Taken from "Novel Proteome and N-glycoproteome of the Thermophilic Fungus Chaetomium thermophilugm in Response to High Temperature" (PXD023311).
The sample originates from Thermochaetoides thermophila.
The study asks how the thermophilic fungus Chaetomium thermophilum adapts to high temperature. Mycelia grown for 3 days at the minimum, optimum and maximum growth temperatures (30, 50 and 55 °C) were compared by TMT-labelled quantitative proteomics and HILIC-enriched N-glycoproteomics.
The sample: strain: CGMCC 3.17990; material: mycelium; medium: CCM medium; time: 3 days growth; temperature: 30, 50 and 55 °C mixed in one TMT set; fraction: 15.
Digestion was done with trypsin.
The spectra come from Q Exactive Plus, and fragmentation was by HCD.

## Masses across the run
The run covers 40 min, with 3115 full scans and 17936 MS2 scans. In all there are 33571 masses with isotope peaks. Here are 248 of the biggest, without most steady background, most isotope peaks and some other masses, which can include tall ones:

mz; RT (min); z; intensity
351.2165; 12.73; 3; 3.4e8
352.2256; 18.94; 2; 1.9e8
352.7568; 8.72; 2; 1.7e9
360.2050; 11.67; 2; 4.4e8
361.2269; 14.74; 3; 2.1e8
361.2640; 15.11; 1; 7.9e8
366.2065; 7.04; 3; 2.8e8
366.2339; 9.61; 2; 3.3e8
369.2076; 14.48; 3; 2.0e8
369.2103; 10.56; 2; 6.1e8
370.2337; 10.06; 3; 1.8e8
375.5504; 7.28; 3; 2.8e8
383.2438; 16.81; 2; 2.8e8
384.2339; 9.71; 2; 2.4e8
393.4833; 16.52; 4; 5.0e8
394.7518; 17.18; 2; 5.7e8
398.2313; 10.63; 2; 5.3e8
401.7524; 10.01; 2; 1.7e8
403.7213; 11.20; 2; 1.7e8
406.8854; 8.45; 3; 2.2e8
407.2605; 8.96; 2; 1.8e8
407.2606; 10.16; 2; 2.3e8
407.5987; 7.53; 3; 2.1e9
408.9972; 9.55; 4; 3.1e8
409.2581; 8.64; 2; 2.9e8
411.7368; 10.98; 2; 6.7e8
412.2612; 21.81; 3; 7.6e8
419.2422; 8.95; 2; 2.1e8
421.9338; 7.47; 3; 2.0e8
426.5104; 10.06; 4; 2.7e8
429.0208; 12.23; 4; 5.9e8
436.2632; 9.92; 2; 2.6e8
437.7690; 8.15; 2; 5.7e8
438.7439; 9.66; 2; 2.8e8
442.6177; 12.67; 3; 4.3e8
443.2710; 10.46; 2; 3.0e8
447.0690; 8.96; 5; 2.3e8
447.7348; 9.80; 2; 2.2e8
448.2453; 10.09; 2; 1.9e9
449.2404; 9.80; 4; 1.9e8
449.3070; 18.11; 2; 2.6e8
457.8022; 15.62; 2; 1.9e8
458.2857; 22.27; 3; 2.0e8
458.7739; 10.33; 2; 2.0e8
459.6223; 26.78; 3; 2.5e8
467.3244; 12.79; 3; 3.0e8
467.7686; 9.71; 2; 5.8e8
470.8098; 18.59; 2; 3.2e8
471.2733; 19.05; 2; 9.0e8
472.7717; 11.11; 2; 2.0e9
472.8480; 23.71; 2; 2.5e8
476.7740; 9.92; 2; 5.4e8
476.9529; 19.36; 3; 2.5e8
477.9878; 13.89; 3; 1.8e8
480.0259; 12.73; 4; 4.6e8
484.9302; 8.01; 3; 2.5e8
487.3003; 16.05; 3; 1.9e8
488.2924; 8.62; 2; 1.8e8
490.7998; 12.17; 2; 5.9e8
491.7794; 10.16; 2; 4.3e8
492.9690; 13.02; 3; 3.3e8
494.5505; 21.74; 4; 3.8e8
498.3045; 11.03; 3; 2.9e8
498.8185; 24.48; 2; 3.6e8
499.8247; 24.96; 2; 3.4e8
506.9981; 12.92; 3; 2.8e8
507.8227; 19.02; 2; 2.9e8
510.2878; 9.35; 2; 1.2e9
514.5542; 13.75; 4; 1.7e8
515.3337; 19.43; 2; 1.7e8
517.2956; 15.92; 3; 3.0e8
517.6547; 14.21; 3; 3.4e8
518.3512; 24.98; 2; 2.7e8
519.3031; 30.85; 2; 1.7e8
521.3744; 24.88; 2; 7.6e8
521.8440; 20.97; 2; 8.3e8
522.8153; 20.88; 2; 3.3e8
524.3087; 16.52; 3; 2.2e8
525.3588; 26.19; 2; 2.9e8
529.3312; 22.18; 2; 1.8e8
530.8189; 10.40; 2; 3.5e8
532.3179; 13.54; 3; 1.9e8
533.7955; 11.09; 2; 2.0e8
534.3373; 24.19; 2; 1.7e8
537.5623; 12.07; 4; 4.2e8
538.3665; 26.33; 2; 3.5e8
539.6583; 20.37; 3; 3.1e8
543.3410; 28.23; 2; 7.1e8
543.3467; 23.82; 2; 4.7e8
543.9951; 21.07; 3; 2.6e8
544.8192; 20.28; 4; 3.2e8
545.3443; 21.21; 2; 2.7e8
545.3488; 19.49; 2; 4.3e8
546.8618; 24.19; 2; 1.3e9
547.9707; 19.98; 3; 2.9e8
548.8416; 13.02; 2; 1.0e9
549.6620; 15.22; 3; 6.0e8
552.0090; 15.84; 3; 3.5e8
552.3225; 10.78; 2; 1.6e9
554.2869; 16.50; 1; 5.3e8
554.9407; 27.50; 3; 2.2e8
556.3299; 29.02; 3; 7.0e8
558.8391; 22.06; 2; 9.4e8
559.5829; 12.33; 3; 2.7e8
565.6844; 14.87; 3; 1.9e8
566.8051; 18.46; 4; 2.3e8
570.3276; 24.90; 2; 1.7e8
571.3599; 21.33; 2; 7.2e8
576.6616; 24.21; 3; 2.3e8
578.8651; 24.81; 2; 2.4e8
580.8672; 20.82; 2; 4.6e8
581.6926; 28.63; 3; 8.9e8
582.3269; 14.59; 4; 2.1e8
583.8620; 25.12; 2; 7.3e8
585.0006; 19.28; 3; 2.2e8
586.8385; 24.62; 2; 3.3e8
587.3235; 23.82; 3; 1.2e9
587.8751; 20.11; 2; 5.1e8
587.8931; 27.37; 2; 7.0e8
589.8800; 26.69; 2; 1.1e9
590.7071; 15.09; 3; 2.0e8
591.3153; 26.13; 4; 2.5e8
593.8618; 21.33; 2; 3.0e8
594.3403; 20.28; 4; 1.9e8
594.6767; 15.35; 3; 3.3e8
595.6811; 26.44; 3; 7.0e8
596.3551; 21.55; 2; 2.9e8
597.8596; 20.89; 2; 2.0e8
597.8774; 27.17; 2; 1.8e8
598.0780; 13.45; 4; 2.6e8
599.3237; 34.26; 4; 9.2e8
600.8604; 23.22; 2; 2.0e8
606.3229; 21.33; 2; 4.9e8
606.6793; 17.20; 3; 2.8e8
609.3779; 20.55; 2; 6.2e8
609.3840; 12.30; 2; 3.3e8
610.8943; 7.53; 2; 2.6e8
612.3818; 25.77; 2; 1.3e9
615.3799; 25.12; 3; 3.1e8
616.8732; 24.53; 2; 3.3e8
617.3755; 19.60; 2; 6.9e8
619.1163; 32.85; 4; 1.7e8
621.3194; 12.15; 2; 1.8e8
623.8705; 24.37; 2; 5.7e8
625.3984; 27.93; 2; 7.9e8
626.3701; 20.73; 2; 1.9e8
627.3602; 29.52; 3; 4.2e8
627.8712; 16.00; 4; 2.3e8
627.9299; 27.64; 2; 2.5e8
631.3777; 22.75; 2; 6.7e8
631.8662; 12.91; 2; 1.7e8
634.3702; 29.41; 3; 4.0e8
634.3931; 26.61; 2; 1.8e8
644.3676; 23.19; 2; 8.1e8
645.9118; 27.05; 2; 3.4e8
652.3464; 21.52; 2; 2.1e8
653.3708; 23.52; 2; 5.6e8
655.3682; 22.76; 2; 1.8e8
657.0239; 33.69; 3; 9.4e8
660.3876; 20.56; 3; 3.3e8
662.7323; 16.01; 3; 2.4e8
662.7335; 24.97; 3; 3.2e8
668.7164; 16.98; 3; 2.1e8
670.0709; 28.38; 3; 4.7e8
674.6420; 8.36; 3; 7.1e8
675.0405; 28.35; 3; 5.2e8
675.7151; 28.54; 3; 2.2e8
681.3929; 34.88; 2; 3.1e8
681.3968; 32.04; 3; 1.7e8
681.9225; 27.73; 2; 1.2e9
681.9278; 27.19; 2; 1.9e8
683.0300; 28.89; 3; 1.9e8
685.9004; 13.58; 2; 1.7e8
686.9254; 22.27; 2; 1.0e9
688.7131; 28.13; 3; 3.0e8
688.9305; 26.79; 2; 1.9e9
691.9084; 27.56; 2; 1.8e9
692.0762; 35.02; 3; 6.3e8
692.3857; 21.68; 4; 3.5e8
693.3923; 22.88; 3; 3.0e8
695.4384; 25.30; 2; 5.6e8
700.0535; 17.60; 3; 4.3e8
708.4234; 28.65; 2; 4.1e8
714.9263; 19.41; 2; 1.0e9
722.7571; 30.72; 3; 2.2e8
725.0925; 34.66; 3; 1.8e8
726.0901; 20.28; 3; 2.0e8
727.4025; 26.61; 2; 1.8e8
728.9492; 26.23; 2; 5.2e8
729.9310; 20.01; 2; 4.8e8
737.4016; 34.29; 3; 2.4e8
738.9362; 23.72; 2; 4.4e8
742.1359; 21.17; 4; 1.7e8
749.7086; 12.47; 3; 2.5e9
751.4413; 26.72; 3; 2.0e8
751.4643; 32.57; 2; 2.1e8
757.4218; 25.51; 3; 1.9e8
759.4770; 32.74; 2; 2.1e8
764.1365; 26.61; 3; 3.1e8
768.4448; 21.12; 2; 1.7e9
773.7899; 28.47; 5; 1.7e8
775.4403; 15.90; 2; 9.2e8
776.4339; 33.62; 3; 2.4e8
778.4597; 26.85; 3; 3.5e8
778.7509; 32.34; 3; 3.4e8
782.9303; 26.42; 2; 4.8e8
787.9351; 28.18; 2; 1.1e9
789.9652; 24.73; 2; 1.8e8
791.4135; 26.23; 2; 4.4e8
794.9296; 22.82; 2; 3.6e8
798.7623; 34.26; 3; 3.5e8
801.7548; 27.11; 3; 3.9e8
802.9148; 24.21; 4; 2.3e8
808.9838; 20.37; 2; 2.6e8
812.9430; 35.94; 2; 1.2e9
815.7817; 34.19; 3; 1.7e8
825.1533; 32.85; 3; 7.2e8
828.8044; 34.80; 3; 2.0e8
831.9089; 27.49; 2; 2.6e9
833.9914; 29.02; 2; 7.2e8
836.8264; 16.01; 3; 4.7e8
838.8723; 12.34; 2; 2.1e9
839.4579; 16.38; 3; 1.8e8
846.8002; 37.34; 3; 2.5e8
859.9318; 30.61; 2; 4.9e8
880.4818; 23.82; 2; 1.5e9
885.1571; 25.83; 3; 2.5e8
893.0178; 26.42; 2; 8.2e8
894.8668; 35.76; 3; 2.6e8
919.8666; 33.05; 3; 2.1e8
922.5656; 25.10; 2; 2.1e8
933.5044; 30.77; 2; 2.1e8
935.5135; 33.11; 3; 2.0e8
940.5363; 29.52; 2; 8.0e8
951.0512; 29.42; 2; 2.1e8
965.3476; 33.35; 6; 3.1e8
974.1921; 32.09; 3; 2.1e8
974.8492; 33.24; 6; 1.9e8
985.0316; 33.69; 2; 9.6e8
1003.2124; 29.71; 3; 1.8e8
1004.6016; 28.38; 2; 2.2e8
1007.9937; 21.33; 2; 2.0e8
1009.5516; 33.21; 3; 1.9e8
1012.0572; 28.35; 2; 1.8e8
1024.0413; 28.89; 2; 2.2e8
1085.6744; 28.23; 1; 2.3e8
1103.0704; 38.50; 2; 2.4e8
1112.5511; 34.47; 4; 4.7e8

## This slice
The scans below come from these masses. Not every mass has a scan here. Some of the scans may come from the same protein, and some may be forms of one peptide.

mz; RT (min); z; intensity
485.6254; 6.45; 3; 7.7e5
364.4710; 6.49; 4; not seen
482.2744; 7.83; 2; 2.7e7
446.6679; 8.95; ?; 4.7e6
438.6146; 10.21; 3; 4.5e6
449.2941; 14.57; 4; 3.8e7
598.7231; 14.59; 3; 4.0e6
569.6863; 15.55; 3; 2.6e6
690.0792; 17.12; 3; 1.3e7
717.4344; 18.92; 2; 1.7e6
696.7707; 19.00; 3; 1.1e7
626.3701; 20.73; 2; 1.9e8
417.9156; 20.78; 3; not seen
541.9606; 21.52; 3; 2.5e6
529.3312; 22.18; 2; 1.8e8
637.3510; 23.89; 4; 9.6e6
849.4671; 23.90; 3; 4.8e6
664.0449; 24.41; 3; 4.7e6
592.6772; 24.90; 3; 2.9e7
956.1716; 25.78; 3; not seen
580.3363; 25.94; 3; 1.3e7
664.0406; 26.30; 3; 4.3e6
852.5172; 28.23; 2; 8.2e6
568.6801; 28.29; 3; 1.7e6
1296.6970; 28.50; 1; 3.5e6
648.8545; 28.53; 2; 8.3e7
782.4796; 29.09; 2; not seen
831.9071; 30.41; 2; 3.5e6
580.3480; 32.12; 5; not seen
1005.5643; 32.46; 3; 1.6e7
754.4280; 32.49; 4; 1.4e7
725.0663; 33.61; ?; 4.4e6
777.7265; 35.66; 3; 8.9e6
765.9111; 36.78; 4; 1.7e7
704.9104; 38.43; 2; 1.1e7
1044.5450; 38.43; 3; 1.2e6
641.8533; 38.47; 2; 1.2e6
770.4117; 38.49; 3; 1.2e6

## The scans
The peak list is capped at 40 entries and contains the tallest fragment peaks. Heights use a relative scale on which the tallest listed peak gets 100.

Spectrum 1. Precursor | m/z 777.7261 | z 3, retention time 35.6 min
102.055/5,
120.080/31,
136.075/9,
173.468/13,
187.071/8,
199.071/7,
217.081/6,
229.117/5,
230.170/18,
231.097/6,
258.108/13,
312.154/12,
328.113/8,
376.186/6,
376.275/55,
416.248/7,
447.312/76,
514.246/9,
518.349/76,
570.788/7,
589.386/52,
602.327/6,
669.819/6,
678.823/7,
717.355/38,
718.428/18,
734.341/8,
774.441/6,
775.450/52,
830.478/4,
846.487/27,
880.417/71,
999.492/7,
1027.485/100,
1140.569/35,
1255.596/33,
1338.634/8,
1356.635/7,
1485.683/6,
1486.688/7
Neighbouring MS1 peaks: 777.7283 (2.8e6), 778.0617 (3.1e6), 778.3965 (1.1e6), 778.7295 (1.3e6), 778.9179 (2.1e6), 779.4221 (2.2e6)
Leading candidate: [TMT6plex]-WWDYFLDTEAGEAAAK[TMT6plex]
Assignment confidence: high, 99%
From: Fatty acid hydroxylase domain-containing protein (CTHT_0032630, G0S586, Chaetomium thermophilum)
Peaks accounted for:
376.275,y1
447.312,y2
518.349,y3
589.386,y4
718.428,y5
775.450,y6
846.487,y7
416.248,b1
602.327,b2
717.355,b3
880.417,b4
1027.485,b5
1140.569,b6
1255.596,b7
1356.635,b8
1485.683,b9
1338.634,b8-H2O
999.492,a5
187.071,GE internal
199.071,DT-H2O internal
217.081,DT internal
229.117,LD internal
231.097,TE internal
258.108,EAG internal
376.186,FLD internal
102.055,immonium E
120.080,immonium F
136.075,immonium Y
230.170,cleaved tag
1486.688,b9 13C

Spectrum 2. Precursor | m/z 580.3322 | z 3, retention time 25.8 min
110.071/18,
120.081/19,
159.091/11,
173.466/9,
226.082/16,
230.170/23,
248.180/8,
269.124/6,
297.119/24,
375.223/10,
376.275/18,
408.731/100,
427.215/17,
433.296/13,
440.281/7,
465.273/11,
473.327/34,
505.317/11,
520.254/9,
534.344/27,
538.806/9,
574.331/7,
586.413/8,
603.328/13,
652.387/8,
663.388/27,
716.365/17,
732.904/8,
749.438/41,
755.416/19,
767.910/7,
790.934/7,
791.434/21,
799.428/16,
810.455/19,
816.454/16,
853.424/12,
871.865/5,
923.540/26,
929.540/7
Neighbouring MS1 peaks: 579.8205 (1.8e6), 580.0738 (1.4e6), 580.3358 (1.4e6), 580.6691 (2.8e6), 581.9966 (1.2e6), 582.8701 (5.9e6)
Leading candidate: no confident match

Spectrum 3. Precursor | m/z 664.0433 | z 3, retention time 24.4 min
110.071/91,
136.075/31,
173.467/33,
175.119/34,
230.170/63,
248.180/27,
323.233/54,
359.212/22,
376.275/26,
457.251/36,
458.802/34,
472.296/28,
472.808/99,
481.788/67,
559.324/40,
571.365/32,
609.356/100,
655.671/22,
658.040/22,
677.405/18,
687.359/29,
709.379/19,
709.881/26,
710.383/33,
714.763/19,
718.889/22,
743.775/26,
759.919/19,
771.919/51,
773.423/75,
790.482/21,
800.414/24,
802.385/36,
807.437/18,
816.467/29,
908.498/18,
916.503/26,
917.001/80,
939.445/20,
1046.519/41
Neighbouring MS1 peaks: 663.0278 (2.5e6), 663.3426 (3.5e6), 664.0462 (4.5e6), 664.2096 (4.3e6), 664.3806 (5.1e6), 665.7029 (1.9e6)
Leading candidate: [TMT6plex]-ELVSN[Deamidated]ASDALDK[TMT6plex]IR
Assignment confidence: high, 99%
From: Heat shock protein hsp90-like protein (CTHT_0068330, G0SH15, Chaetomium thermophilum)
Peaks accounted for:
175.119,y1
323.233,y3(2+)
472.808,y6(2+)
609.356,y9(2+)
710.383,y11(2+)
759.919,y12(2+)
816.467,y13(2+)
359.212,b1
472.296,b2
571.365,b3
773.423,b5
1046.519,b8
658.040,precursor-H2O(3+)
230.170,cleaved tag

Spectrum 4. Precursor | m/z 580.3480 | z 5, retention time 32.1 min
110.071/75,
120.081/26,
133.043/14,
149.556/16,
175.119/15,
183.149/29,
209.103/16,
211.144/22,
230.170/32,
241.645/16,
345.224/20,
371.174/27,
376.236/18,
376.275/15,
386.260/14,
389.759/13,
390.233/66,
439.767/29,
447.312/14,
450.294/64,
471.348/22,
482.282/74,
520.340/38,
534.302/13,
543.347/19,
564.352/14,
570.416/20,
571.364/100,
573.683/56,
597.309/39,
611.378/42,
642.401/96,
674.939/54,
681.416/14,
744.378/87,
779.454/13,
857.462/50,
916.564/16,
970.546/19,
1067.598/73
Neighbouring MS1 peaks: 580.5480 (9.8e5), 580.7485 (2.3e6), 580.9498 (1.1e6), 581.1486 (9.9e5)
Leading candidate: unknown

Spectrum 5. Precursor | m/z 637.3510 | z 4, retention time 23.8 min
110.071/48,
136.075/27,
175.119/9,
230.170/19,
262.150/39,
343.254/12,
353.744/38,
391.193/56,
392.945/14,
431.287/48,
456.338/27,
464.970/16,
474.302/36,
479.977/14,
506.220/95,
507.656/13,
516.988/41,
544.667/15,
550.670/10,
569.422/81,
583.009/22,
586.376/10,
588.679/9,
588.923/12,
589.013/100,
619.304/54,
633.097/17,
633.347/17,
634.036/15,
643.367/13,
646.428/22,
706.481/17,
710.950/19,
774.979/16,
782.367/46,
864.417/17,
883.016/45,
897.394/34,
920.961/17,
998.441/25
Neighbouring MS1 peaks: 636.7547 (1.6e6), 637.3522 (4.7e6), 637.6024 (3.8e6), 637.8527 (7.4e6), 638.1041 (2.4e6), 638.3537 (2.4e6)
Leading candidate: [TMT6plex]-IILHLK[TMT6plex]DEQTDYLN[Deamidated]ESR
Assignment confidence: high, 99%
From: Heat shock protein hsp90-like protein (CTHT_0068330, G0SH15, Chaetomium thermophilum)
Peaks accounted for:
175.119,y1
262.150,y2
391.193,y3
506.220,y4
619.304,y5
782.367,y6
897.394,y7
998.441,y8
864.417,y12(2+)
920.961,y13(2+)
343.254,b1
456.338,b2
569.422,b3
706.481,b4
353.744,b4(2+)
392.945,b6(3+)
646.428,b7(2+)
431.287,b7(3+)
710.950,b8(2+)
474.302,b8(3+)
774.979,b9(2+)
516.988,b9(3+)
550.670,b10(3+)
883.016,b11(2+)
589.013,b11(3+)
643.367,b12(3+)
633.097,precursor-NH3(4+)
586.376,LK[TMT6plex]D internal
110.071,immonium H
136.075,immonium Y
230.170,cleaved tag
633.347,precursor-NH3(4+) 13C

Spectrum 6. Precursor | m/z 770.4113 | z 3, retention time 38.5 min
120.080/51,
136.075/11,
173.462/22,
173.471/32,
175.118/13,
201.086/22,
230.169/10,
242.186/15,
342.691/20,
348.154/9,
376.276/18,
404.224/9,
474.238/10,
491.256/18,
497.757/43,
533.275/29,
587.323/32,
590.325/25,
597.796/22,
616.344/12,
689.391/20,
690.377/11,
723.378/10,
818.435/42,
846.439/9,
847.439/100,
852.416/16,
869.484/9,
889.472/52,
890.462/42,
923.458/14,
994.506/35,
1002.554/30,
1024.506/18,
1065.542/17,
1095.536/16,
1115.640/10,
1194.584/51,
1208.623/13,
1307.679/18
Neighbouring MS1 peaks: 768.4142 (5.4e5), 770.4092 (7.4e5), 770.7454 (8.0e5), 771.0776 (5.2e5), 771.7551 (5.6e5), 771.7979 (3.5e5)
Leading candidate: [TMT6plex]-EDLPYFAELLAEVVSQTR
Assignment confidence: high, 99%
From: Cytochrome b-c1 complex subunit 2, mitochondrial (CTHT_0007240, G0RYM7, Chaetomium thermophilum)
Peaks accounted for:
175.118,y1
404.224,y3
491.256,y4
590.325,y5
689.391,y6
818.435,y7
889.472,y8
1002.554,y9
1115.640,y10
474.238,b2
587.323,b3
847.439,b5
994.506,b6
1065.542,b7
1194.584,b8
1307.679,b9
723.378,y13-NH3(2+)
201.086,AE internal
348.154,FAE internal
120.080,immonium F
136.075,immonium Y
230.169,cleaved tag

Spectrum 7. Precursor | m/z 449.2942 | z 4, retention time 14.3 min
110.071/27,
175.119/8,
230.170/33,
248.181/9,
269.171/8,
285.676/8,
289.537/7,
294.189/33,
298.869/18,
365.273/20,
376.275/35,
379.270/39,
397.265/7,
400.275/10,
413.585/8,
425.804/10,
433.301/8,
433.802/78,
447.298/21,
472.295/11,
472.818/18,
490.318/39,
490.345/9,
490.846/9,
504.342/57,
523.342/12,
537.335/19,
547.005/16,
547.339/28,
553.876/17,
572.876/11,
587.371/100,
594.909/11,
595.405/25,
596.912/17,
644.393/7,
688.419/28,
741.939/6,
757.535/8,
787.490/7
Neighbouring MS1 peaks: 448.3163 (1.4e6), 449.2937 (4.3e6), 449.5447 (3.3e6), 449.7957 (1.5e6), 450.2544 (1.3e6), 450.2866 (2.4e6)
Leading candidate: [TMT6plex]-K[TMT6plex]GIHIVTPNK[TMT6plex]
Assignment confidence: high, 99%
From: Homoserine dehydrogenase (CTHT_0043810, G0S8X8, Chaetomium thermophilum)
Peaks accounted for:
376.275,y1
490.318,y2
587.371,y3
294.189,y3(2+)
688.419,y4
787.490,y5
757.535,b3
379.270,b3(2+)
298.869,b4(3+)
504.342,b5(2+)
553.876,b6(2+)
285.676,y3-NH3(2+)
110.071,immonium H
230.170,cleaved tag

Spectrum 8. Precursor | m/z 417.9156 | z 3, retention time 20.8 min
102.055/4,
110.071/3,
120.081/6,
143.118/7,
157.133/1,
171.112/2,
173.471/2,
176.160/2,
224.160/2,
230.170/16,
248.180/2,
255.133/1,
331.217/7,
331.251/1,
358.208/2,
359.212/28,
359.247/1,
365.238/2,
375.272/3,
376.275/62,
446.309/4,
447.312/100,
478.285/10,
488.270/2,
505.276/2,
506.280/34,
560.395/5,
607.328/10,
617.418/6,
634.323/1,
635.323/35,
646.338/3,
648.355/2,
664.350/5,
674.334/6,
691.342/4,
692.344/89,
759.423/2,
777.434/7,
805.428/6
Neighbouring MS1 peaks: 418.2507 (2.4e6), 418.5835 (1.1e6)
Leading candidate: [TMT6plex]-EFEGLAK[TMT6plex]
Assignment confidence: high, 99%
From: Heat shock protein hsp90-like protein (CTHT_0068330, G0SH15, Chaetomium thermophilum)
Peaks accounted for:
376.275,y1
447.312,y2
224.160,y2(2+)
560.395,y3
617.418,y4
359.212,b1
506.280,b2
635.323,b3
692.344,b4
805.428,b5
359.247,y1-NH3
488.270,b2-H2O
674.334,b4-H2O
331.217,a1
478.285,a2
607.328,a3
664.350,a4
777.434,a5
143.118,GL-CO internal
171.112,GL internal
102.055,immonium E
120.081,immonium F
230.170,cleaved tag

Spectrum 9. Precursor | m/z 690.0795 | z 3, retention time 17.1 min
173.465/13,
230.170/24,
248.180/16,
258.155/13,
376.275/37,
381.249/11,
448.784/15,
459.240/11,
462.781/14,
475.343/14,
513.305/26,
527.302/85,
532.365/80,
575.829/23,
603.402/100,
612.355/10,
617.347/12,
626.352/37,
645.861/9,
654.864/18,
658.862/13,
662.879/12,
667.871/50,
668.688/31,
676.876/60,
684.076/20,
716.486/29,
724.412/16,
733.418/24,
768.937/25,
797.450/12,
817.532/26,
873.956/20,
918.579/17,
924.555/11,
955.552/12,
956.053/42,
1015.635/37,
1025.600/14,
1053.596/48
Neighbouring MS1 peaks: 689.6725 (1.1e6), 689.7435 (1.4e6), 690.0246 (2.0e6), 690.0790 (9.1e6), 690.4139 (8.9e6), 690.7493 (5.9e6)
Leading candidate: [TMT6plex]-K[TMT6plex]SSYEPTTIAGVK[TMT6plex]
Assignment confidence: high, 99%
From: Cytochrome b-c1 complex subunit 2, mitochondrial (CTHT_0007240, G0RYM7, Chaetomium thermophilum)
Peaks accounted for:
376.275,y1
475.343,y2
532.365,y3
603.402,y4
716.486,y5
817.532,y6
918.579,y7
1015.635,y8
381.249,b3(2+)
924.555,b4
462.781,b4(2+)
1053.596,b5
527.302,b5(2+)
575.829,b6(2+)
626.352,b7(2+)
676.876,b8(2+)
733.418,b9(2+)
768.937,b10(2+)
797.450,b11(2+)
645.861,y10-NH3(2+)
617.347,b7-H2O(2+)
667.871,b8-H2O(2+)
724.412,b9-H2O(2+)
1025.600,a5
684.076,precursor-H2O(3+)
230.170,cleaved tag

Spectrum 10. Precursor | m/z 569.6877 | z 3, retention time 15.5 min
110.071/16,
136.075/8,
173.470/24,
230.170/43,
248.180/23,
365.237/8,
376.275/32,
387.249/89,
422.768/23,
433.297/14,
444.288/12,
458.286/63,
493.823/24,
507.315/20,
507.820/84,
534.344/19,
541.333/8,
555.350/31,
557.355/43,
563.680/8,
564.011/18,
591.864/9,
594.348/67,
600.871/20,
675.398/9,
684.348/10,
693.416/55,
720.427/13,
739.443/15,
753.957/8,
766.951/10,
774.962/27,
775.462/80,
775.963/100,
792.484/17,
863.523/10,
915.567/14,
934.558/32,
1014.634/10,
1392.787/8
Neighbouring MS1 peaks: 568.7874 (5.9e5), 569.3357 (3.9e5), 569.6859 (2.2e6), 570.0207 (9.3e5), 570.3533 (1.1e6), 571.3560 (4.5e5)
Leading candidate: [TMT6plex]-AK[TMT6plex]DAAVVSMK[TMT6plex]
Assignment confidence: high, 99%
From: E3 ubiquitin protein ligase (CTHT_0025710, G0S619, Chaetomium thermophilum)
Peaks accounted for:
376.275,y1
507.315,y2
594.348,y3
693.416,y4
792.484,y5
863.523,y6
934.558,y7
387.249,b3(2+)
422.768,b4(2+)
915.567,b5
458.286,b5(2+)
1014.634,b6
507.820,b6(2+)
557.355,b7(2+)
600.871,b8(2+)
775.462,y5-NH3
591.864,b8-H2O(2+)
563.680,precursor-H2O(3+)
564.011,precursor-NH3(3+)
230.170,cleaved tag

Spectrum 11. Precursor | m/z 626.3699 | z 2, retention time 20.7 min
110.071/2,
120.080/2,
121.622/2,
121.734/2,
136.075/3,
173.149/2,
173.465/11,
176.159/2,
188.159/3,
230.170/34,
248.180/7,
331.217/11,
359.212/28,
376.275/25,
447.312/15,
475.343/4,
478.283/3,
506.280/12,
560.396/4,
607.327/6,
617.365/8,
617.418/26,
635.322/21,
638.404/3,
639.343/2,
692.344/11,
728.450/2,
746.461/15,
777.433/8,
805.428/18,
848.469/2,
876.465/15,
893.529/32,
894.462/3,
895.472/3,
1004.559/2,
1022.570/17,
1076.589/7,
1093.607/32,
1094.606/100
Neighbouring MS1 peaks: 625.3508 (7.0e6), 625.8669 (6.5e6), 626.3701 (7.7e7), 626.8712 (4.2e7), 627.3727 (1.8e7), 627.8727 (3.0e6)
Same neutral mass as scan 8, in a different charge state and at about the same time. The peaks in common include that scan's b2, b3, b4, b5, y1, y2, y3 and y4.
Leading candidate: [TMT6plex]-EFEGLAK[TMT6plex]
Assignment confidence: high, 99%
From: Heat shock protein hsp90-like protein (CTHT_0068330, G0SH15, Chaetomium thermophilum)
Peaks accounted for:
376.275,y1
447.312,y2
560.396,y3
617.418,y4
746.461,y5
893.529,y6
359.212,b1
506.280,b2
635.322,b3
692.344,b4
805.428,b5
876.465,b6
728.450,y5-H2O
331.217,a1
478.283,a2
607.327,a3
777.433,a5
848.469,a6
617.365,precursor-H2O(2+)
120.080,immonium F
230.170,cleaved tag

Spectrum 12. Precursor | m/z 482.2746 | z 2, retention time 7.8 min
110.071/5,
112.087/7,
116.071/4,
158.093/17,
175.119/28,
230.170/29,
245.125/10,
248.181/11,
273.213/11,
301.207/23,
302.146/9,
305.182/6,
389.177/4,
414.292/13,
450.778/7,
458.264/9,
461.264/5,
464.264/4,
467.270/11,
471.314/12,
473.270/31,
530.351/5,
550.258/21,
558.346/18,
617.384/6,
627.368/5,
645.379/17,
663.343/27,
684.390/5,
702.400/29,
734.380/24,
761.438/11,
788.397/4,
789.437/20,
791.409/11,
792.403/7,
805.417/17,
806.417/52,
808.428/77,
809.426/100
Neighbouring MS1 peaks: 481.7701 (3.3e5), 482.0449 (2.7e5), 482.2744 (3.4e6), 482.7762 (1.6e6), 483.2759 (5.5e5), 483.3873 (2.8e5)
Leading candidate: [TMT6plex]-ALGSSGSR
Assignment confidence: high, 99%
From: acetyl-CoA C-acetyltransferase (CTHT_0034340, G0S665, Chaetomium thermophilum)
Peaks accounted for:
175.119,y1
550.258,y6
663.343,y7
301.207,b1
414.292,b2
471.314,b3
558.346,b4
645.379,b5
702.400,b6
789.437,b7
158.093,y1-NH3
245.125,y2-NH3
302.146,y3-NH3
389.177,y4-NH3
627.368,b5-H2O
684.390,b6-H2O
273.213,a1
530.351,a4
617.384,a5
761.438,a7
473.270,precursor-H2O(2+)
112.087,immonium R-NH3
230.170,cleaved tag

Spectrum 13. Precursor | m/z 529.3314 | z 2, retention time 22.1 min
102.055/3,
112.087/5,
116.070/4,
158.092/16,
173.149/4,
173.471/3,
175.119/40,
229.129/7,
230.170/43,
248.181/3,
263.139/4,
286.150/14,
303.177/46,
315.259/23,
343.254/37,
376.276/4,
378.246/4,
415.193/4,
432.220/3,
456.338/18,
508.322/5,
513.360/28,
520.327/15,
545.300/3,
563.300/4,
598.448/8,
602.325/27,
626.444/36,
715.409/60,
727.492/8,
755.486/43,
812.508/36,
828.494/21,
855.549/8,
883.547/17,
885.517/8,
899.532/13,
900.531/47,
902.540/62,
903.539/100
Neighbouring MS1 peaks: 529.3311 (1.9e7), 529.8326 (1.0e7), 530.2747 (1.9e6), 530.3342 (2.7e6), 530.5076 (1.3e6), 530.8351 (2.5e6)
Leading candidate: [TMT6plex]-ILGLEGAR
Assignment confidence: high, 99%
From: acetyl-CoA C-acetyltransferase (CTHT_0034340, G0S665, Chaetomium thermophilum)
Peaks accounted for:
175.119,y1
303.177,y3
432.220,y4
545.300,y5
602.325,y6
715.409,y7
343.254,b1
456.338,b2
513.360,b3
626.444,b4
755.486,b5
812.508,b6
883.547,b7
158.092,y1-NH3
229.129,y2-NH3
286.150,y3-NH3
415.193,y4-NH3
315.259,a1
598.448,a4
727.492,a5
855.549,a7
520.327,precursor-H2O(2+)
102.055,immonium E
112.087,immonium R-NH3
230.170,cleaved tag

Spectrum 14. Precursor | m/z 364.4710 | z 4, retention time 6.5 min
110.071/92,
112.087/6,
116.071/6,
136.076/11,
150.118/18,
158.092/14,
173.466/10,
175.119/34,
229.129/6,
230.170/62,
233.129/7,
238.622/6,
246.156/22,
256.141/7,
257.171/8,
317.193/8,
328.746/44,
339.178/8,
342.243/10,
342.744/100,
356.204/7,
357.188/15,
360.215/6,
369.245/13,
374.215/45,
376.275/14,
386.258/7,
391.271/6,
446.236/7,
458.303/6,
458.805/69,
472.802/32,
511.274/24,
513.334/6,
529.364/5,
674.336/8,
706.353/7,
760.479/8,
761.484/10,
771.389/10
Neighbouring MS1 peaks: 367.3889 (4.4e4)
Leading candidate: [TMT6plex]-PK[TMT6plex]PYHQAR
Assignment confidence: high, 99%
From: Small ribosomal subunit protein uS4m (CTHT_0032490, G0S573, Chaetomium thermophilum)
Peaks accounted for:
175.119,y1
246.156,y2
374.215,y3
511.274,y4
256.141,y4(2+)
674.336,y5
771.389,y6
342.744,b2(2+)
391.271,b3(2+)
472.802,b4(2+)
158.092,y1-NH3
229.129,y2-NH3
356.204,y3-H2O
357.188,y3-NH3
360.215,precursor-NH3(4+)
110.071,immonium H
112.087,immonium R-NH3
136.076,immonium Y
230.170,cleaved tag

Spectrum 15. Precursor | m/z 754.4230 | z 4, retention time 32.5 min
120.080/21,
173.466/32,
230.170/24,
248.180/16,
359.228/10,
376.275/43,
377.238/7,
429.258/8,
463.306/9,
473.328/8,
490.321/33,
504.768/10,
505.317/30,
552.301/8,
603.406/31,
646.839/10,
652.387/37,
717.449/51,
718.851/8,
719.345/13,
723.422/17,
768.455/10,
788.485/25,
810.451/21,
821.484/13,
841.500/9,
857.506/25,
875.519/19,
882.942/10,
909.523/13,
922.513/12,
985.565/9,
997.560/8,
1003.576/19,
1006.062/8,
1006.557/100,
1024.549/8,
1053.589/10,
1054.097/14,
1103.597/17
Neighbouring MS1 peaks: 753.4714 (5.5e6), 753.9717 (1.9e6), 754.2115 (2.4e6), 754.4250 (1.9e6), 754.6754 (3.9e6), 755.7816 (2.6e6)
Leading candidate: [TMT6plex]-FIINASQPASDK[TMT6plex]IFDVSAFEK[TMT6plex]
Assignment confidence: high, 99%
From: 60S ribosomal protein L22-like protein (CTHT_0052850, G0SDS8, Chaetomium thermophilum)
Peaks accounted for:
376.275,y1
505.317,y2
652.387,y3
723.422,y4
810.451,y5
909.523,y6
1024.549,y7
821.484,y10(2+)
922.513,y12(2+)
1006.557,y14(2+)
377.238,b1
490.321,b2
603.406,b3
717.449,b4
788.485,b5
875.519,b6
1003.576,b7
1053.589,b15(2+)
997.560,y14-H2O(2+)
857.506,b6-H2O
985.565,b7-H2O
841.500,PASDK[TMT6plex]I internal
120.080,immonium F
230.170,cleaved tag
1054.097,b15(2+) 13C

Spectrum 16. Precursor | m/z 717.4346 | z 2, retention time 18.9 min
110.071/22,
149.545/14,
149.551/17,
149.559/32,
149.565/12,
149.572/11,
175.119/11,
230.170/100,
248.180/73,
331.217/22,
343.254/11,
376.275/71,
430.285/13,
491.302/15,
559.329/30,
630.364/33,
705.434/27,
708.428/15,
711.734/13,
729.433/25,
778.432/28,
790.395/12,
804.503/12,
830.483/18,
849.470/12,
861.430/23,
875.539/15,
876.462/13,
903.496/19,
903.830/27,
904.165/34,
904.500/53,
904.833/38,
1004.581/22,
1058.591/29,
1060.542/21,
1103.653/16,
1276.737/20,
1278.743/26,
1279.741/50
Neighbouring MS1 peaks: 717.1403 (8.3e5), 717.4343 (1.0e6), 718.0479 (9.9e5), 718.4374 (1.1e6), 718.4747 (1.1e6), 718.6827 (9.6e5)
Leading candidate: [TMT6plex]-TVEAVTIN[Deamidated]K[TMT6plex]
Assignment confidence: high, 99%
From: acetyl-CoA C-acetyltransferase (CTHT_0034340, G0S665, Chaetomium thermophilum)
Peaks accounted for:
376.275,y1
491.302,y2
705.434,y4
804.503,y5
875.539,y6
1004.581,y7
1103.653,y8
331.217,b1
430.285,b2
559.329,b3
630.364,b4
729.433,b5
830.483,b6
1058.591,b8
708.428,precursor-H2O(2+)
230.170,cleaved tag

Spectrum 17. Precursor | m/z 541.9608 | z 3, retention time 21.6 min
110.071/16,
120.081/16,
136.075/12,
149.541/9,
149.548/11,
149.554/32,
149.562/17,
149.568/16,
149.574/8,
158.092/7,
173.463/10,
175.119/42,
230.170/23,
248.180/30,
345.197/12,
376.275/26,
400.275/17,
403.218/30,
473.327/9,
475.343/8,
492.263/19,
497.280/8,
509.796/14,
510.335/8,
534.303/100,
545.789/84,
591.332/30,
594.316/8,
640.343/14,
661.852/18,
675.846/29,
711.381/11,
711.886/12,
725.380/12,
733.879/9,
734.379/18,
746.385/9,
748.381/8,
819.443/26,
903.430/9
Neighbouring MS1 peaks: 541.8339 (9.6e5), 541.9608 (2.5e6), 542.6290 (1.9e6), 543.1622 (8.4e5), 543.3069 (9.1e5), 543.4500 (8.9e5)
Leading candidate: [TMT6plex]-DFVLDRDPYVR
Assignment confidence: high, 99%
From: LAA1-like C-terminal TPR repeats domain-containing protein (CTHT_0027080, G0S6W2, Chaetomium thermophilum)
Peaks accounted for:
175.119,y1
534.303,y4
403.218,y6(2+)
640.343,y10(2+)
345.197,b1
492.263,b2
591.332,b3
819.443,b5
545.789,b7(2+)
594.316,b8(2+)
675.846,b9(2+)
725.380,b10(2+)
158.092,y1-NH3
903.430,y7-NH3
120.081,immonium F
136.075,immonium Y
230.170,cleaved tag

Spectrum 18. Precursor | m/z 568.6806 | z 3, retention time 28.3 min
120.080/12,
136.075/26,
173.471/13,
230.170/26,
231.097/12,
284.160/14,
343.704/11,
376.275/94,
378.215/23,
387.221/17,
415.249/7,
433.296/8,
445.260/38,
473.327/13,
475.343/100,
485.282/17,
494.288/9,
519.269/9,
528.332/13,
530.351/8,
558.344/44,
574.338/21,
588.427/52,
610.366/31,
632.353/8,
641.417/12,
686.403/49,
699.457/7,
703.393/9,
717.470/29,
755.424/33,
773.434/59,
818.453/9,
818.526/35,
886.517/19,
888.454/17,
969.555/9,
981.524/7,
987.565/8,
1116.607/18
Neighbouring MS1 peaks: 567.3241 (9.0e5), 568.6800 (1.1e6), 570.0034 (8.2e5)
Leading candidate: [TMT6plex]-SQIQSLTELVK[TMT6plex]
Assignment confidence: high, 99%
From: E3 ubiquitin protein ligase (CTHT_0025710, G0S619, Chaetomium thermophilum)
Peaks accounted for:
376.275,y1
475.343,y2
588.427,y3
717.470,y4
445.260,b2
558.344,b3
686.403,b4
773.434,b5
886.517,b6
987.565,b7
1116.607,b8
699.457,y4-H2O
755.424,b5-H2O
969.555,b7-H2O
530.351,a3
231.097,TE internal
230.170,cleaved tag

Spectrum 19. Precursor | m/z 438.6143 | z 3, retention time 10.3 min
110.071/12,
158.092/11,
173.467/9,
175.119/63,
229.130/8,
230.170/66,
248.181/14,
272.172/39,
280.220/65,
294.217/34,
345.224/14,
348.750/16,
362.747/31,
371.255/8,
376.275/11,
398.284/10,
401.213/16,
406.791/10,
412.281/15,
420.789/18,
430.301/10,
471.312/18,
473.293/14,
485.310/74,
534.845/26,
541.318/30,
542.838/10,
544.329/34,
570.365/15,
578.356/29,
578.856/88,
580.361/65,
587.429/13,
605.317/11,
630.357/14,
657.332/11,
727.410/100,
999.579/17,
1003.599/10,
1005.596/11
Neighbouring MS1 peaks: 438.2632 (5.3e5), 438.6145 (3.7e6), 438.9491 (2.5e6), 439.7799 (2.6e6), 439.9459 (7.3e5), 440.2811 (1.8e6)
Leading candidate: [TMT6plex]-K[TMT6plex]PGVEVAR
Assignment confidence: high, 99%
From: Protein transport protein sec16 (CTHT_0067660, G0SGV0, Chaetomium thermophilum)
Peaks accounted for:
175.119,y1
345.224,y3
630.357,y6
727.410,y7
587.429,b1
294.217,b1(2+)
371.255,b3(2+)
420.789,b4(2+)
485.310,b5(2+)
534.845,b6(2+)
570.365,b7(2+)
158.092,y1-NH3
229.130,y2-NH3
230.170,cleaved tag

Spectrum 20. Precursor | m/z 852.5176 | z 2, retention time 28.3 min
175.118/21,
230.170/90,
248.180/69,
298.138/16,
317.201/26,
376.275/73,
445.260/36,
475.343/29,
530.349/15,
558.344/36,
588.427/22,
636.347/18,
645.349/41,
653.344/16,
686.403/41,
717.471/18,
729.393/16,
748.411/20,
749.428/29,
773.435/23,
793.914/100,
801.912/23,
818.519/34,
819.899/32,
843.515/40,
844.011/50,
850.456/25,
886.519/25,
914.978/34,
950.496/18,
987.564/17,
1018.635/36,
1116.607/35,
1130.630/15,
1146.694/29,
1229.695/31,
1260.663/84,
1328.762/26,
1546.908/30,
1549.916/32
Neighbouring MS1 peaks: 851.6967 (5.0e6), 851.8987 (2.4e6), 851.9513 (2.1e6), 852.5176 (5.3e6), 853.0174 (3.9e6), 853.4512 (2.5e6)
Same neutral mass as scan 18, at another charge and at about the same time. Shared peaks include scan 18's b5, b6, b7, b8, y1, y2, y3 and y4.
Leading candidate: [TMT6plex]-SQIQSLTELVK[TMT6plex]
Assignment confidence: high, 99%
From: E3 ubiquitin protein ligase (CTHT_0025710, G0S619, Chaetomium thermophilum)
Peaks accounted for:
376.275,y1
475.343,y2
588.427,y3
717.471,y4
818.519,y5
1018.635,y7
1146.694,y8
317.201,b1
445.260,b2
558.344,b3
686.403,b4
773.435,b5
886.519,b6
987.564,b7
1116.607,b8
1229.695,b9
1328.762,b10
530.349,a3
843.515,precursor-H2O(2+)
844.011,precursor-NH3(2+)
230.170,cleaved tag

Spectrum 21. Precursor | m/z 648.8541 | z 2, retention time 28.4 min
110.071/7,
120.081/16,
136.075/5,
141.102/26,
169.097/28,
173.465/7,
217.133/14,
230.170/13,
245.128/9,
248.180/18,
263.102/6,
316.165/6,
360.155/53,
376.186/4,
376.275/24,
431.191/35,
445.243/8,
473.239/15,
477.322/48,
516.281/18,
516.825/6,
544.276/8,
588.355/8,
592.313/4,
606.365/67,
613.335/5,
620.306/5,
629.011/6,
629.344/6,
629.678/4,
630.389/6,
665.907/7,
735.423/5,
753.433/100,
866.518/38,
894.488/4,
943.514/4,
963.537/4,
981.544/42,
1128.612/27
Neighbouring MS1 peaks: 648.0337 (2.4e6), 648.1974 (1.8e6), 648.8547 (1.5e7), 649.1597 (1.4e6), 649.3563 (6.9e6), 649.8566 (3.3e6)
Leading candidate: APFDLFETK[TMT6plex]
Assignment confidence: high, 99%
From: Heat shock protein hsp90-like protein (CTHT_0068330, G0SH15, Chaetomium thermophilum)
Peaks accounted for:
376.275,y1
477.322,y2
606.365,y3
753.433,y4
866.518,y5
981.544,y6
1128.612,y7
613.335,y8(2+)
169.097,b2
316.165,b3
431.191,b4
544.276,b5
588.355,y3-H2O
735.423,y4-H2O
963.537,y6-H2O
141.102,a2
516.281,a5
217.133,PF-CO internal
245.128,PF internal
263.102,FD internal
360.155,PFD internal
376.186,FDL internal
473.239,PFDL internal
620.306,PFDLF internal
120.081,immonium F
230.170,cleaved tag

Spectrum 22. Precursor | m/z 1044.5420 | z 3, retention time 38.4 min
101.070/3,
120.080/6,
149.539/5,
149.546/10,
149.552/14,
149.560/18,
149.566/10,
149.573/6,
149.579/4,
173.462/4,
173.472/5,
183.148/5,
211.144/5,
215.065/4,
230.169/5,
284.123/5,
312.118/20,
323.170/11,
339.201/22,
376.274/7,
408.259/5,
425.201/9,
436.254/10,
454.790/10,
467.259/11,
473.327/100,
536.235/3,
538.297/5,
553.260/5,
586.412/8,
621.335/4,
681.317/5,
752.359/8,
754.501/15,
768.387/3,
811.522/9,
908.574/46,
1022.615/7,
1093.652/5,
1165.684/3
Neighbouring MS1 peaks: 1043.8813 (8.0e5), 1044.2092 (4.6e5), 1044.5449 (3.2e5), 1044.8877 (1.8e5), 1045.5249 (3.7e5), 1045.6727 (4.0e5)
Leading candidate: no peptide assigned

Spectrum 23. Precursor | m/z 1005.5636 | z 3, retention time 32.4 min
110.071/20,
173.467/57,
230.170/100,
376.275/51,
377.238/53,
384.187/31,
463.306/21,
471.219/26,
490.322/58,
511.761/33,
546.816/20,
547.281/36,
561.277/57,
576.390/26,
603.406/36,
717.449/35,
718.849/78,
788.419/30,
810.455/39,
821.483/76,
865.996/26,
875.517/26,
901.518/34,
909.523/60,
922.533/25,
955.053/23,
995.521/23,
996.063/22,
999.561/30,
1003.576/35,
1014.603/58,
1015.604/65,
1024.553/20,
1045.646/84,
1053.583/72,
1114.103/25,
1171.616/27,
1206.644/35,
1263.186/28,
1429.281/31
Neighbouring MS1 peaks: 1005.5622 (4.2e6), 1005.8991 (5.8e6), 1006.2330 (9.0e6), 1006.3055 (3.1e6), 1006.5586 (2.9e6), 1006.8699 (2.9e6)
The same neutral mass as scan 15, in a different charge state and at about the same time. Shared peaks include that scan's b6, b7, b15(2+), y1, y5, y6, y7 and y10(2+).
Leading candidate: [TMT6plex]-FIINASQPASDK[TMT6plex]IFDVSAFEK[TMT6plex]
Assignment confidence: high, 99%
From: 60S ribosomal protein L22-like protein (CTHT_0052850, G0SDS8, Chaetomium thermophilum)
Peaks accounted for:
376.275,y1
810.455,y5
909.523,y6
1024.553,y7
1171.616,y8
821.483,y10(2+)
1114.103,y16(2+)
1206.644,y18(2+)
1263.186,y19(2+)
377.238,b1
490.322,b2
603.406,b3
717.449,b4
875.517,b6
1003.576,b7
865.996,b12(2+)
922.533,b13(2+)
996.063,b14(2+)
1053.583,b15(2+)
999.561,precursor-H2O(3+)
384.187,ASQP internal
230.170,cleaved tag

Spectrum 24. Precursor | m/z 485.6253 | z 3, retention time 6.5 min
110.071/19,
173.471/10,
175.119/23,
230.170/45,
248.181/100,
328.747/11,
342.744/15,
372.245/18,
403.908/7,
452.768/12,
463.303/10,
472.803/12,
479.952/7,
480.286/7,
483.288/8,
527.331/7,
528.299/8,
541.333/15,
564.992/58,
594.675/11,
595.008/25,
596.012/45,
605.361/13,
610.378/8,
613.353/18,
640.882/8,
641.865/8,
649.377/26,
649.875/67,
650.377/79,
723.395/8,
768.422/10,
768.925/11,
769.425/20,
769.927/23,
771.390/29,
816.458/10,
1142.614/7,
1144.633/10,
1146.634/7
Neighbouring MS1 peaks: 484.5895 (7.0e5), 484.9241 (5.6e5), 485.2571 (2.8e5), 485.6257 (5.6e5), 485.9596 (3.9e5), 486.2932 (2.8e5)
Same neutral mass as scan 14, at another charge and at about the same time. Recurring here: that scan's b2(2+), b4(2+), y1 and y6.
Leading candidate: [TMT6plex]-PK[TMT6plex]PYHQAR
Assignment confidence: high, 98%
From: Small ribosomal subunit protein uS4m (CTHT_0032490, G0S573, Chaetomium thermophilum)
Peaks accounted for:
175.119,y1
771.390,y6
342.744,b2(2+)
472.803,b4(2+)
541.333,b5(2+)
605.361,b6(2+)
640.882,b7(2+)
479.952,precursor-NH3(3+)
110.071,immonium H
230.170,cleaved tag
480.286,precursor-NH3(3+) 13C

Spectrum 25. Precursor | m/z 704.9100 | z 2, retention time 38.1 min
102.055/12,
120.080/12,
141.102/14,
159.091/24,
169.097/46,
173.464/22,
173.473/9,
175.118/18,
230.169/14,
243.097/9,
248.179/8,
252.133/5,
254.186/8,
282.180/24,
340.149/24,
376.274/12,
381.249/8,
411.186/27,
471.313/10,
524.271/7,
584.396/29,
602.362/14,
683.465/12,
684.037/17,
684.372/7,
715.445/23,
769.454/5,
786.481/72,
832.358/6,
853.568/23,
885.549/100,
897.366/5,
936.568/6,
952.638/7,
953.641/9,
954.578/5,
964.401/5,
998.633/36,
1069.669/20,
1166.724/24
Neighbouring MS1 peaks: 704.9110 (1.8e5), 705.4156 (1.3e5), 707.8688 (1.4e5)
Leading candidate: [Acetyl]-AEPAIVALNSLLR
Assignment confidence: high, 99%
From: Signal recognition particle subunit SRP72 (CTHT_0028810, G0S7U1, Chaetomium thermophilum)
Peaks accounted for:
175.118,y1
602.362,y5
715.445,y6
786.481,y7
885.549,y8
998.633,y9
1069.669,y10
1166.724,y11
243.097,b2
340.149,b3
411.186,b4
524.271,b5
769.454,y7-NH3
141.102,PA-CO internal
169.097,PA internal
282.180,PAI internal
381.249,PAIV internal
102.055,immonium E

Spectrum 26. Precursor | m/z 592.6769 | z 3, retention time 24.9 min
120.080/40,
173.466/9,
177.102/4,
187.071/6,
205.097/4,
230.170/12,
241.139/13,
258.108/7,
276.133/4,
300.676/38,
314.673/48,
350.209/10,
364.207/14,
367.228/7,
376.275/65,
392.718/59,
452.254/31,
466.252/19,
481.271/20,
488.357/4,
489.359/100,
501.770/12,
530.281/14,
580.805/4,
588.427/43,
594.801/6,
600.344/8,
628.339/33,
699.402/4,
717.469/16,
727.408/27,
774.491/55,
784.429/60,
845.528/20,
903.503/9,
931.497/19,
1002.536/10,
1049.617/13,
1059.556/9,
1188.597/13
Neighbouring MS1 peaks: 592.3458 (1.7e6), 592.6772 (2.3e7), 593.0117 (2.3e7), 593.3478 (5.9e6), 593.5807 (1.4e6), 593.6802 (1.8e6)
Leading candidate: [TMT6plex]-HNFVGFAGEVLK[TMT6plex]
Assignment confidence: high, 99%
From: Ubiquitin carboxyl-terminal hydrolase (CTHT_0067960, G0SGY0, Chaetomium thermophilum)
Peaks accounted for:
376.275,y1
489.359,y2
588.427,y3
717.469,y4
774.491,y5
845.528,y6
1049.617,y8
367.228,b1
481.271,b2
241.139,b2(2+)
628.339,b3
314.673,b3(2+)
727.408,b4
364.207,b4(2+)
784.429,b5
392.718,b5(2+)
931.497,b6
466.252,b6(2+)
1002.536,b7
501.770,b7(2+)
1059.556,b8
530.281,b8(2+)
1188.597,b9
594.801,b9(2+)
600.344,a3
903.503,a6
177.102,GF-CO internal
187.071,GE internal
205.097,GF internal
258.108,AGE internal
276.133,GFA internal
120.080,immonium F
230.170,cleaved tag

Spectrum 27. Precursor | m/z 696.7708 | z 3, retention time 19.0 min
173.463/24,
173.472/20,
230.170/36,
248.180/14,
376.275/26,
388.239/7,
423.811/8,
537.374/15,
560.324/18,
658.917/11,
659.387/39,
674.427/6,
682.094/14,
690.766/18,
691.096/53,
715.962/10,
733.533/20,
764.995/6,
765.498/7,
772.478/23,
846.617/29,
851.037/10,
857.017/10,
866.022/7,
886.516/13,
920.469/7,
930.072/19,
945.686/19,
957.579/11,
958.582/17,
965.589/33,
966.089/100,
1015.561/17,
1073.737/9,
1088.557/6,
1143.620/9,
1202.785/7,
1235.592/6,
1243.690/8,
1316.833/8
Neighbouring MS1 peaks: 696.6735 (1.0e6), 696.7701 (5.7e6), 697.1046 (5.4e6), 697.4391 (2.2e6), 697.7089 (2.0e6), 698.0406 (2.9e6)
Leading candidate: [TMT6plex]-GTTAVLNEQVIK[TMT6plex]K[TMT6plex]
Assignment confidence: high, 99%
From: proteasome endopeptidase complex (CTHT_0054640, G0SBS7, Chaetomium thermophilum)
Peaks accounted for:
376.275,y1
733.533,y2
846.617,y3
423.811,y3(2+)
945.686,y4
1073.737,y5
537.374,y5(2+)
1202.785,y6
1316.833,y7
658.917,y7(2+)
764.995,y9(2+)
851.037,y11(2+)
388.239,b2
560.324,b4
659.387,b5
772.478,b6
886.516,b7
1015.561,b8
1143.620,b9
857.017,b12(2+)
690.766,precursor-H2O(3+)
691.096,precursor-NH3(3+)
230.170,cleaved tag
765.498,y9(2+) 13C

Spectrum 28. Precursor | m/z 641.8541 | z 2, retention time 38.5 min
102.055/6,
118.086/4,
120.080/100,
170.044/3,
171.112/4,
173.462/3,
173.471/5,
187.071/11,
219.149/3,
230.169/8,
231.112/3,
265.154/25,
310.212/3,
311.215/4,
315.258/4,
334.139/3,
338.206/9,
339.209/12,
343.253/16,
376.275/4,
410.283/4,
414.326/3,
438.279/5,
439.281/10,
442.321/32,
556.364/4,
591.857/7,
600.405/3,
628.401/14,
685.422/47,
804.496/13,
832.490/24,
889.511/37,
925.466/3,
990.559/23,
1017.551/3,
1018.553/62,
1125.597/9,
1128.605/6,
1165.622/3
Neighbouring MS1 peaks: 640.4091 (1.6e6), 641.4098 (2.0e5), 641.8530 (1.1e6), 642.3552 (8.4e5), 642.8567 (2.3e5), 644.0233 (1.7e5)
Leading candidate: [TMT6plex]-LVWGFGEFV
Assignment confidence: high, 99%
From: Lysophospholipase (CTHT_0032470, G0S571, Chaetomium thermophilum)
Peaks accounted for:
118.086,y1
265.154,y2
343.253,b1
442.321,b2
628.401,b3
685.422,b4
832.490,b5
889.511,b6
1018.553,b7
1165.622,b8
315.258,a1
414.326,a2
600.405,a3
804.496,a5
990.559,a7
187.071,GE internal
334.139,FGE internal
102.055,immonium E
120.080,immonium F
230.169,cleaved tag

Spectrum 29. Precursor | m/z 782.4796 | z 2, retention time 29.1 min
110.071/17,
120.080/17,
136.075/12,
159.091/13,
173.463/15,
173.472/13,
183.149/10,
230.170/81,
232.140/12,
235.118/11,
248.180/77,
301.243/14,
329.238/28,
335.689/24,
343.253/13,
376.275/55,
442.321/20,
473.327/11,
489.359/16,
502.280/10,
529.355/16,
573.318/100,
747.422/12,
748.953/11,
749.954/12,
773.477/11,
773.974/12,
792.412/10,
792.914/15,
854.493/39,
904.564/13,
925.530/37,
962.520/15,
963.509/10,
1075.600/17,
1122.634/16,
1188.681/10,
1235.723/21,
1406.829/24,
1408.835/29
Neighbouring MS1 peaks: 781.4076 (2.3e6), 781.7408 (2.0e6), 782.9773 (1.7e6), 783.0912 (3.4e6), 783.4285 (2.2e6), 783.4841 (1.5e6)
Leading candidate: [TMT6plex]-VLSMSTNLLK[TMT6plex]
Assignment confidence: high, 99%
From: LAA1-like C-terminal TPR repeats domain-containing protein (CTHT_0027080, G0S6W2, Chaetomium thermophilum)
Peaks accounted for:
376.275,y1
489.359,y2
904.564,y6
1122.634,y8
1235.723,y9
329.238,b1
442.321,b2
529.355,b3
747.422,b5
962.520,b7
1075.600,b8
1188.681,b9
301.243,a1
773.477,precursor-H2O(2+)
230.170,cleaved tag
773.974,precursor-H2O(2+) 13C

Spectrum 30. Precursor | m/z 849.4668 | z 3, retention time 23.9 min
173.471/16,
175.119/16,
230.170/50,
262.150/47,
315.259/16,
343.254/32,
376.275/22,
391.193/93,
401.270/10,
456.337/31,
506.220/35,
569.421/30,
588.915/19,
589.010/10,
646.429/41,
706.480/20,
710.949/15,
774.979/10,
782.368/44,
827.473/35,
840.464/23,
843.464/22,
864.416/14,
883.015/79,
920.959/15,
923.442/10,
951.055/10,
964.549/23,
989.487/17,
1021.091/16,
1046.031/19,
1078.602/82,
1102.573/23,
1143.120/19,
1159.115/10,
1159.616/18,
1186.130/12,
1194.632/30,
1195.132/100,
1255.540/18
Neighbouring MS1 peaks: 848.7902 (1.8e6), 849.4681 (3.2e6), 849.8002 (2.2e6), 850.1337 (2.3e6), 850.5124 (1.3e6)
Same neutral mass as scan 5, at another charge and at about the same time. The peaks in common include scan 5's b11(2+), y1, y2, y3, y4, y6, y12(2+) and y13(2+).
Leading candidate: [TMT6plex]-IILHLK[TMT6plex]DEQTDYLN[Deamidated]ESR
Assignment confidence: high, 99%
From: Heat shock protein hsp90-like protein (CTHT_0068330, G0SH15, Chaetomium thermophilum)
Peaks accounted for:
175.119,y1
262.150,y2
391.193,y3
506.220,y4
782.368,y6
1255.540,y10
864.416,y12(2+)
920.959,y13(2+)
989.487,y14(2+)
1046.031,y15(2+)
1102.573,y16(2+)
343.254,b1
456.337,b2
569.421,b3
706.480,b4
588.915,b6(2+)
646.429,b7(2+)
710.949,b8(2+)
774.979,b9(2+)
883.015,b11(2+)
964.549,b12(2+)
1021.091,b13(2+)
1078.602,b14(2+)
1143.120,b15(2+)
315.259,a1
843.464,precursor-H2O(3+)
230.170,cleaved tag

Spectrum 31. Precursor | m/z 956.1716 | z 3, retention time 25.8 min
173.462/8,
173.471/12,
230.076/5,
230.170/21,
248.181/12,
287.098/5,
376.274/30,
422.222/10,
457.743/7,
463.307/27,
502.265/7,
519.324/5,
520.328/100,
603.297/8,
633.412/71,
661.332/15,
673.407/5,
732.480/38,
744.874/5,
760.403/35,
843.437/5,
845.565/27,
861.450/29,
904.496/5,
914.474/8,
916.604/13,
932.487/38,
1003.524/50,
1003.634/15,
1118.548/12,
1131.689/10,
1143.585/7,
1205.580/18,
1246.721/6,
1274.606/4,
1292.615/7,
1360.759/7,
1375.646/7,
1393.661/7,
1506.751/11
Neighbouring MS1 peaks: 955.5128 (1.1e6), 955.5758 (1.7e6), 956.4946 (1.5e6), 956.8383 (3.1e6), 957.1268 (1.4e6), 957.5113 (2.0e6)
Leading candidate: [TMT6plex]-DGTGTVTAAN[Deamidated]SSTLNDGASALVLGSK[TMT6plex]
Assignment confidence: high, 99%
From: acetyl-CoA C-acetyltransferase (CTHT_0034340, G0S665, Chaetomium thermophilum)
Peaks accounted for:
376.274,y1
463.307,y2
520.328,y3
633.412,y4
732.480,y5
845.565,y6
916.604,y7
1003.634,y8
1131.689,y10
1246.721,y11
1360.759,y12
661.332,b5
760.403,b6
861.450,b7
932.487,b8
1003.524,b9
1118.548,b10
1205.580,b11
1292.615,b12
1393.661,b13
1506.751,b14
843.437,b7-H2O
914.474,b8-H2O
1274.606,b12-H2O
1375.646,b13-H2O
904.496,a8
230.076,ND internal
287.098,NDG internal
230.170,cleaved tag

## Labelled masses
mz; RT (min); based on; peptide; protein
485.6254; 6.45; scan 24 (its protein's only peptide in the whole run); [TMT6plex]-PK[TMT6plex]PYHQAR; Small ribosomal subunit protein uS4m (G0S573) (rests on one peptide)
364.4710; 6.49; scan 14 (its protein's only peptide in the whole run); [TMT6plex]-PK[TMT6plex]PYHQAR; Small ribosomal subunit protein uS4m (G0S573) (rests on one peptide)
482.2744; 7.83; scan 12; [TMT6plex]-ALGSSGSR; acetyl-CoA C-acetyltransferase (G0S665)
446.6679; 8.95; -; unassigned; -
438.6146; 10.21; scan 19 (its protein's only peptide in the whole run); [TMT6plex]-K[TMT6plex]PGVEVAR; Protein transport protein sec16 (G0SGV0) (rests on one peptide)
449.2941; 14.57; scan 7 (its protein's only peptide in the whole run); [TMT6plex]-K[TMT6plex]GIHIVTPNK[TMT6plex]; Homoserine dehydrogenase (G0S8X8) (rests on one peptide)
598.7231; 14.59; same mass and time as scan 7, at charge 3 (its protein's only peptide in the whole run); [TMT6plex]-K[TMT6plex]GIHIVTPNK[TMT6plex]; Homoserine dehydrogenase (G0S8X8) (rests on one peptide)
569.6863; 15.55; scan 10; [TMT6plex]-AK[TMT6plex]DAAVVSMK[TMT6plex]; E3 ubiquitin protein ligase (G0S619)
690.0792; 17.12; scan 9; [TMT6plex]-K[TMT6plex]SSYEPTTIAGVK[TMT6plex]; Cytochrome b-c1 complex subunit 2, mitochondrial (G0RYM7)
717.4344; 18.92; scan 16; [TMT6plex]-TVEAVTIN[Deamidated]K[TMT6plex]; acetyl-CoA C-acetyltransferase (G0S665)
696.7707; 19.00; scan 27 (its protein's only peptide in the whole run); [TMT6plex]-GTTAVLNEQVIK[TMT6plex]K[TMT6plex]; proteasome endopeptidase complex (G0SBS7) (rests on one peptide)
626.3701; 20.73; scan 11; [TMT6plex]-EFEGLAK[TMT6plex]; Heat shock protein hsp90-like protein (G0SH15)
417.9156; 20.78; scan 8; [TMT6plex]-EFEGLAK[TMT6plex]; Heat shock protein hsp90-like protein (G0SH15)
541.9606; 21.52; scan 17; [TMT6plex]-DFVLDRDPYVR; LAA1-like C-terminal TPR repeats domain-containing protein (G0S6W2)
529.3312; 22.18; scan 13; [TMT6plex]-ILGLEGAR; acetyl-CoA C-acetyltransferase (G0S665)
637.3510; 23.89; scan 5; [TMT6plex]-IILHLK[TMT6plex]DEQTDYLN[Deamidated]ESR; Heat shock protein hsp90-like protein (G0SH15)
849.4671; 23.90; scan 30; [TMT6plex]-IILHLK[TMT6plex]DEQTDYLN[Deamidated]ESR; Heat shock protein hsp90-like protein (G0SH15)
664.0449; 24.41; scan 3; [TMT6plex]-ELVSN[Deamidated]ASDALDK[TMT6plex]IR; Heat shock protein hsp90-like protein (G0SH15)
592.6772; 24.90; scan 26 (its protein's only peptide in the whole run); [TMT6plex]-HNFVGFAGEVLK[TMT6plex]; Ubiquitin carboxyl-terminal hydrolase (G0SGY0) (rests on one peptide)
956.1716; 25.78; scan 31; [TMT6plex]-DGTGTVTAAN[Deamidated]SSTLNDGASALVLGSK[TMT6plex]; acetyl-CoA C-acetyltransferase (G0S665)
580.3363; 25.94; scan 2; unassigned; -
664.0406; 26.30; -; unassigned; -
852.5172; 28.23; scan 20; [TMT6plex]-SQIQSLTELVK[TMT6plex]; E3 ubiquitin protein ligase (G0S619)
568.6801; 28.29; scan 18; [TMT6plex]-SQIQSLTELVK[TMT6plex]; E3 ubiquitin protein ligase (G0S619)
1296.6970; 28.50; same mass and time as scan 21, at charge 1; APFDLFETK[TMT6plex]; Heat shock protein hsp90-like protein (G0SH15)
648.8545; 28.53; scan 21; APFDLFETK[TMT6plex]; Heat shock protein hsp90-like protein (G0SH15)
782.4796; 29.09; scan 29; [TMT6plex]-VLSMSTNLLK[TMT6plex]; LAA1-like C-terminal TPR repeats domain-containing protein (G0S6W2)
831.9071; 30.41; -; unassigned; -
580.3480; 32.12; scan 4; unassigned; -
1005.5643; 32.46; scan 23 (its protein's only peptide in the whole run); [TMT6plex]-FIINASQPASDK[TMT6plex]IFDVSAFEK[TMT6plex]; 60S ribosomal protein L22-like protein (G0SDS8) (rests on one peptide)
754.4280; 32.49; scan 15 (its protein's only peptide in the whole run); [TMT6plex]-FIINASQPASDK[TMT6plex]IFDVSAFEK[TMT6plex]; 60S ribosomal protein L22-like protein (G0SDS8) (rests on one peptide)
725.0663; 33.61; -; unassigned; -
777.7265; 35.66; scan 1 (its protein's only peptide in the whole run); [TMT6plex]-WWDYFLDTEAGEAAAK[TMT6plex]; Fatty acid hydroxylase domain-containing protein (G0S586) (rests on one peptide)
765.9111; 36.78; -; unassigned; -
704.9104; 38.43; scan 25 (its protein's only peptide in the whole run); [Acetyl]-AEPAIVALNSLLR; Signal recognition particle subunit SRP72 (G0S7U1) (rests on one peptide)
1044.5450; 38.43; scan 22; unassigned; -
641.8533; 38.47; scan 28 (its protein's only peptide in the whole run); [TMT6plex]-LVWGFGEFV; Lysophospholipase (G0S571) (rests on one peptide)
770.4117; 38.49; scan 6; [TMT6plex]-EDLPYFAELLAEVVSQTR; Cytochrome b-c1 complex subunit 2, mitochondrial (G0RYM7)

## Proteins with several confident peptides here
- Scans 3, 5, 8, 11, 21 and 30: 4 peptides of Heat shock protein hsp90-like protein (CTHT_0068330, G0SH15, Chaetomium thermophilum). These scans cover residues 34-47, 174-190, 328-336 and 547-553 of its 709 residues.
- Scans 6 and 9: 2 peptides of Cytochrome b-c1 complex subunit 2, mitochondrial (CTHT_0007240, G0RYM7, Chaetomium thermophilum). These scans cover residues 37-49 and 127-144 of its 553 residues.
- Scans 10, 18 and 20: 2 peptides of E3 ubiquitin protein ligase (CTHT_0025710, G0S619, Chaetomium thermophilum). These scans cover residues 581-601 of its 701 residues.
- Scans 12, 13, 16 and 31: 4 peptides of acetyl-CoA C-acetyltransferase (CTHT_0034340, G0S665, Chaetomium thermophilum). These scans cover residues 110-118, 269-294, 364-371 and 384-391 of its 428 residues.
- Scans 17 and 29: 2 peptides of LAA1-like C-terminal TPR repeats domain-containing protein (CTHT_0027080, G0S6W2, Chaetomium thermophilum). These scans cover residues 581-590 and 957-967 of its 2077 residues.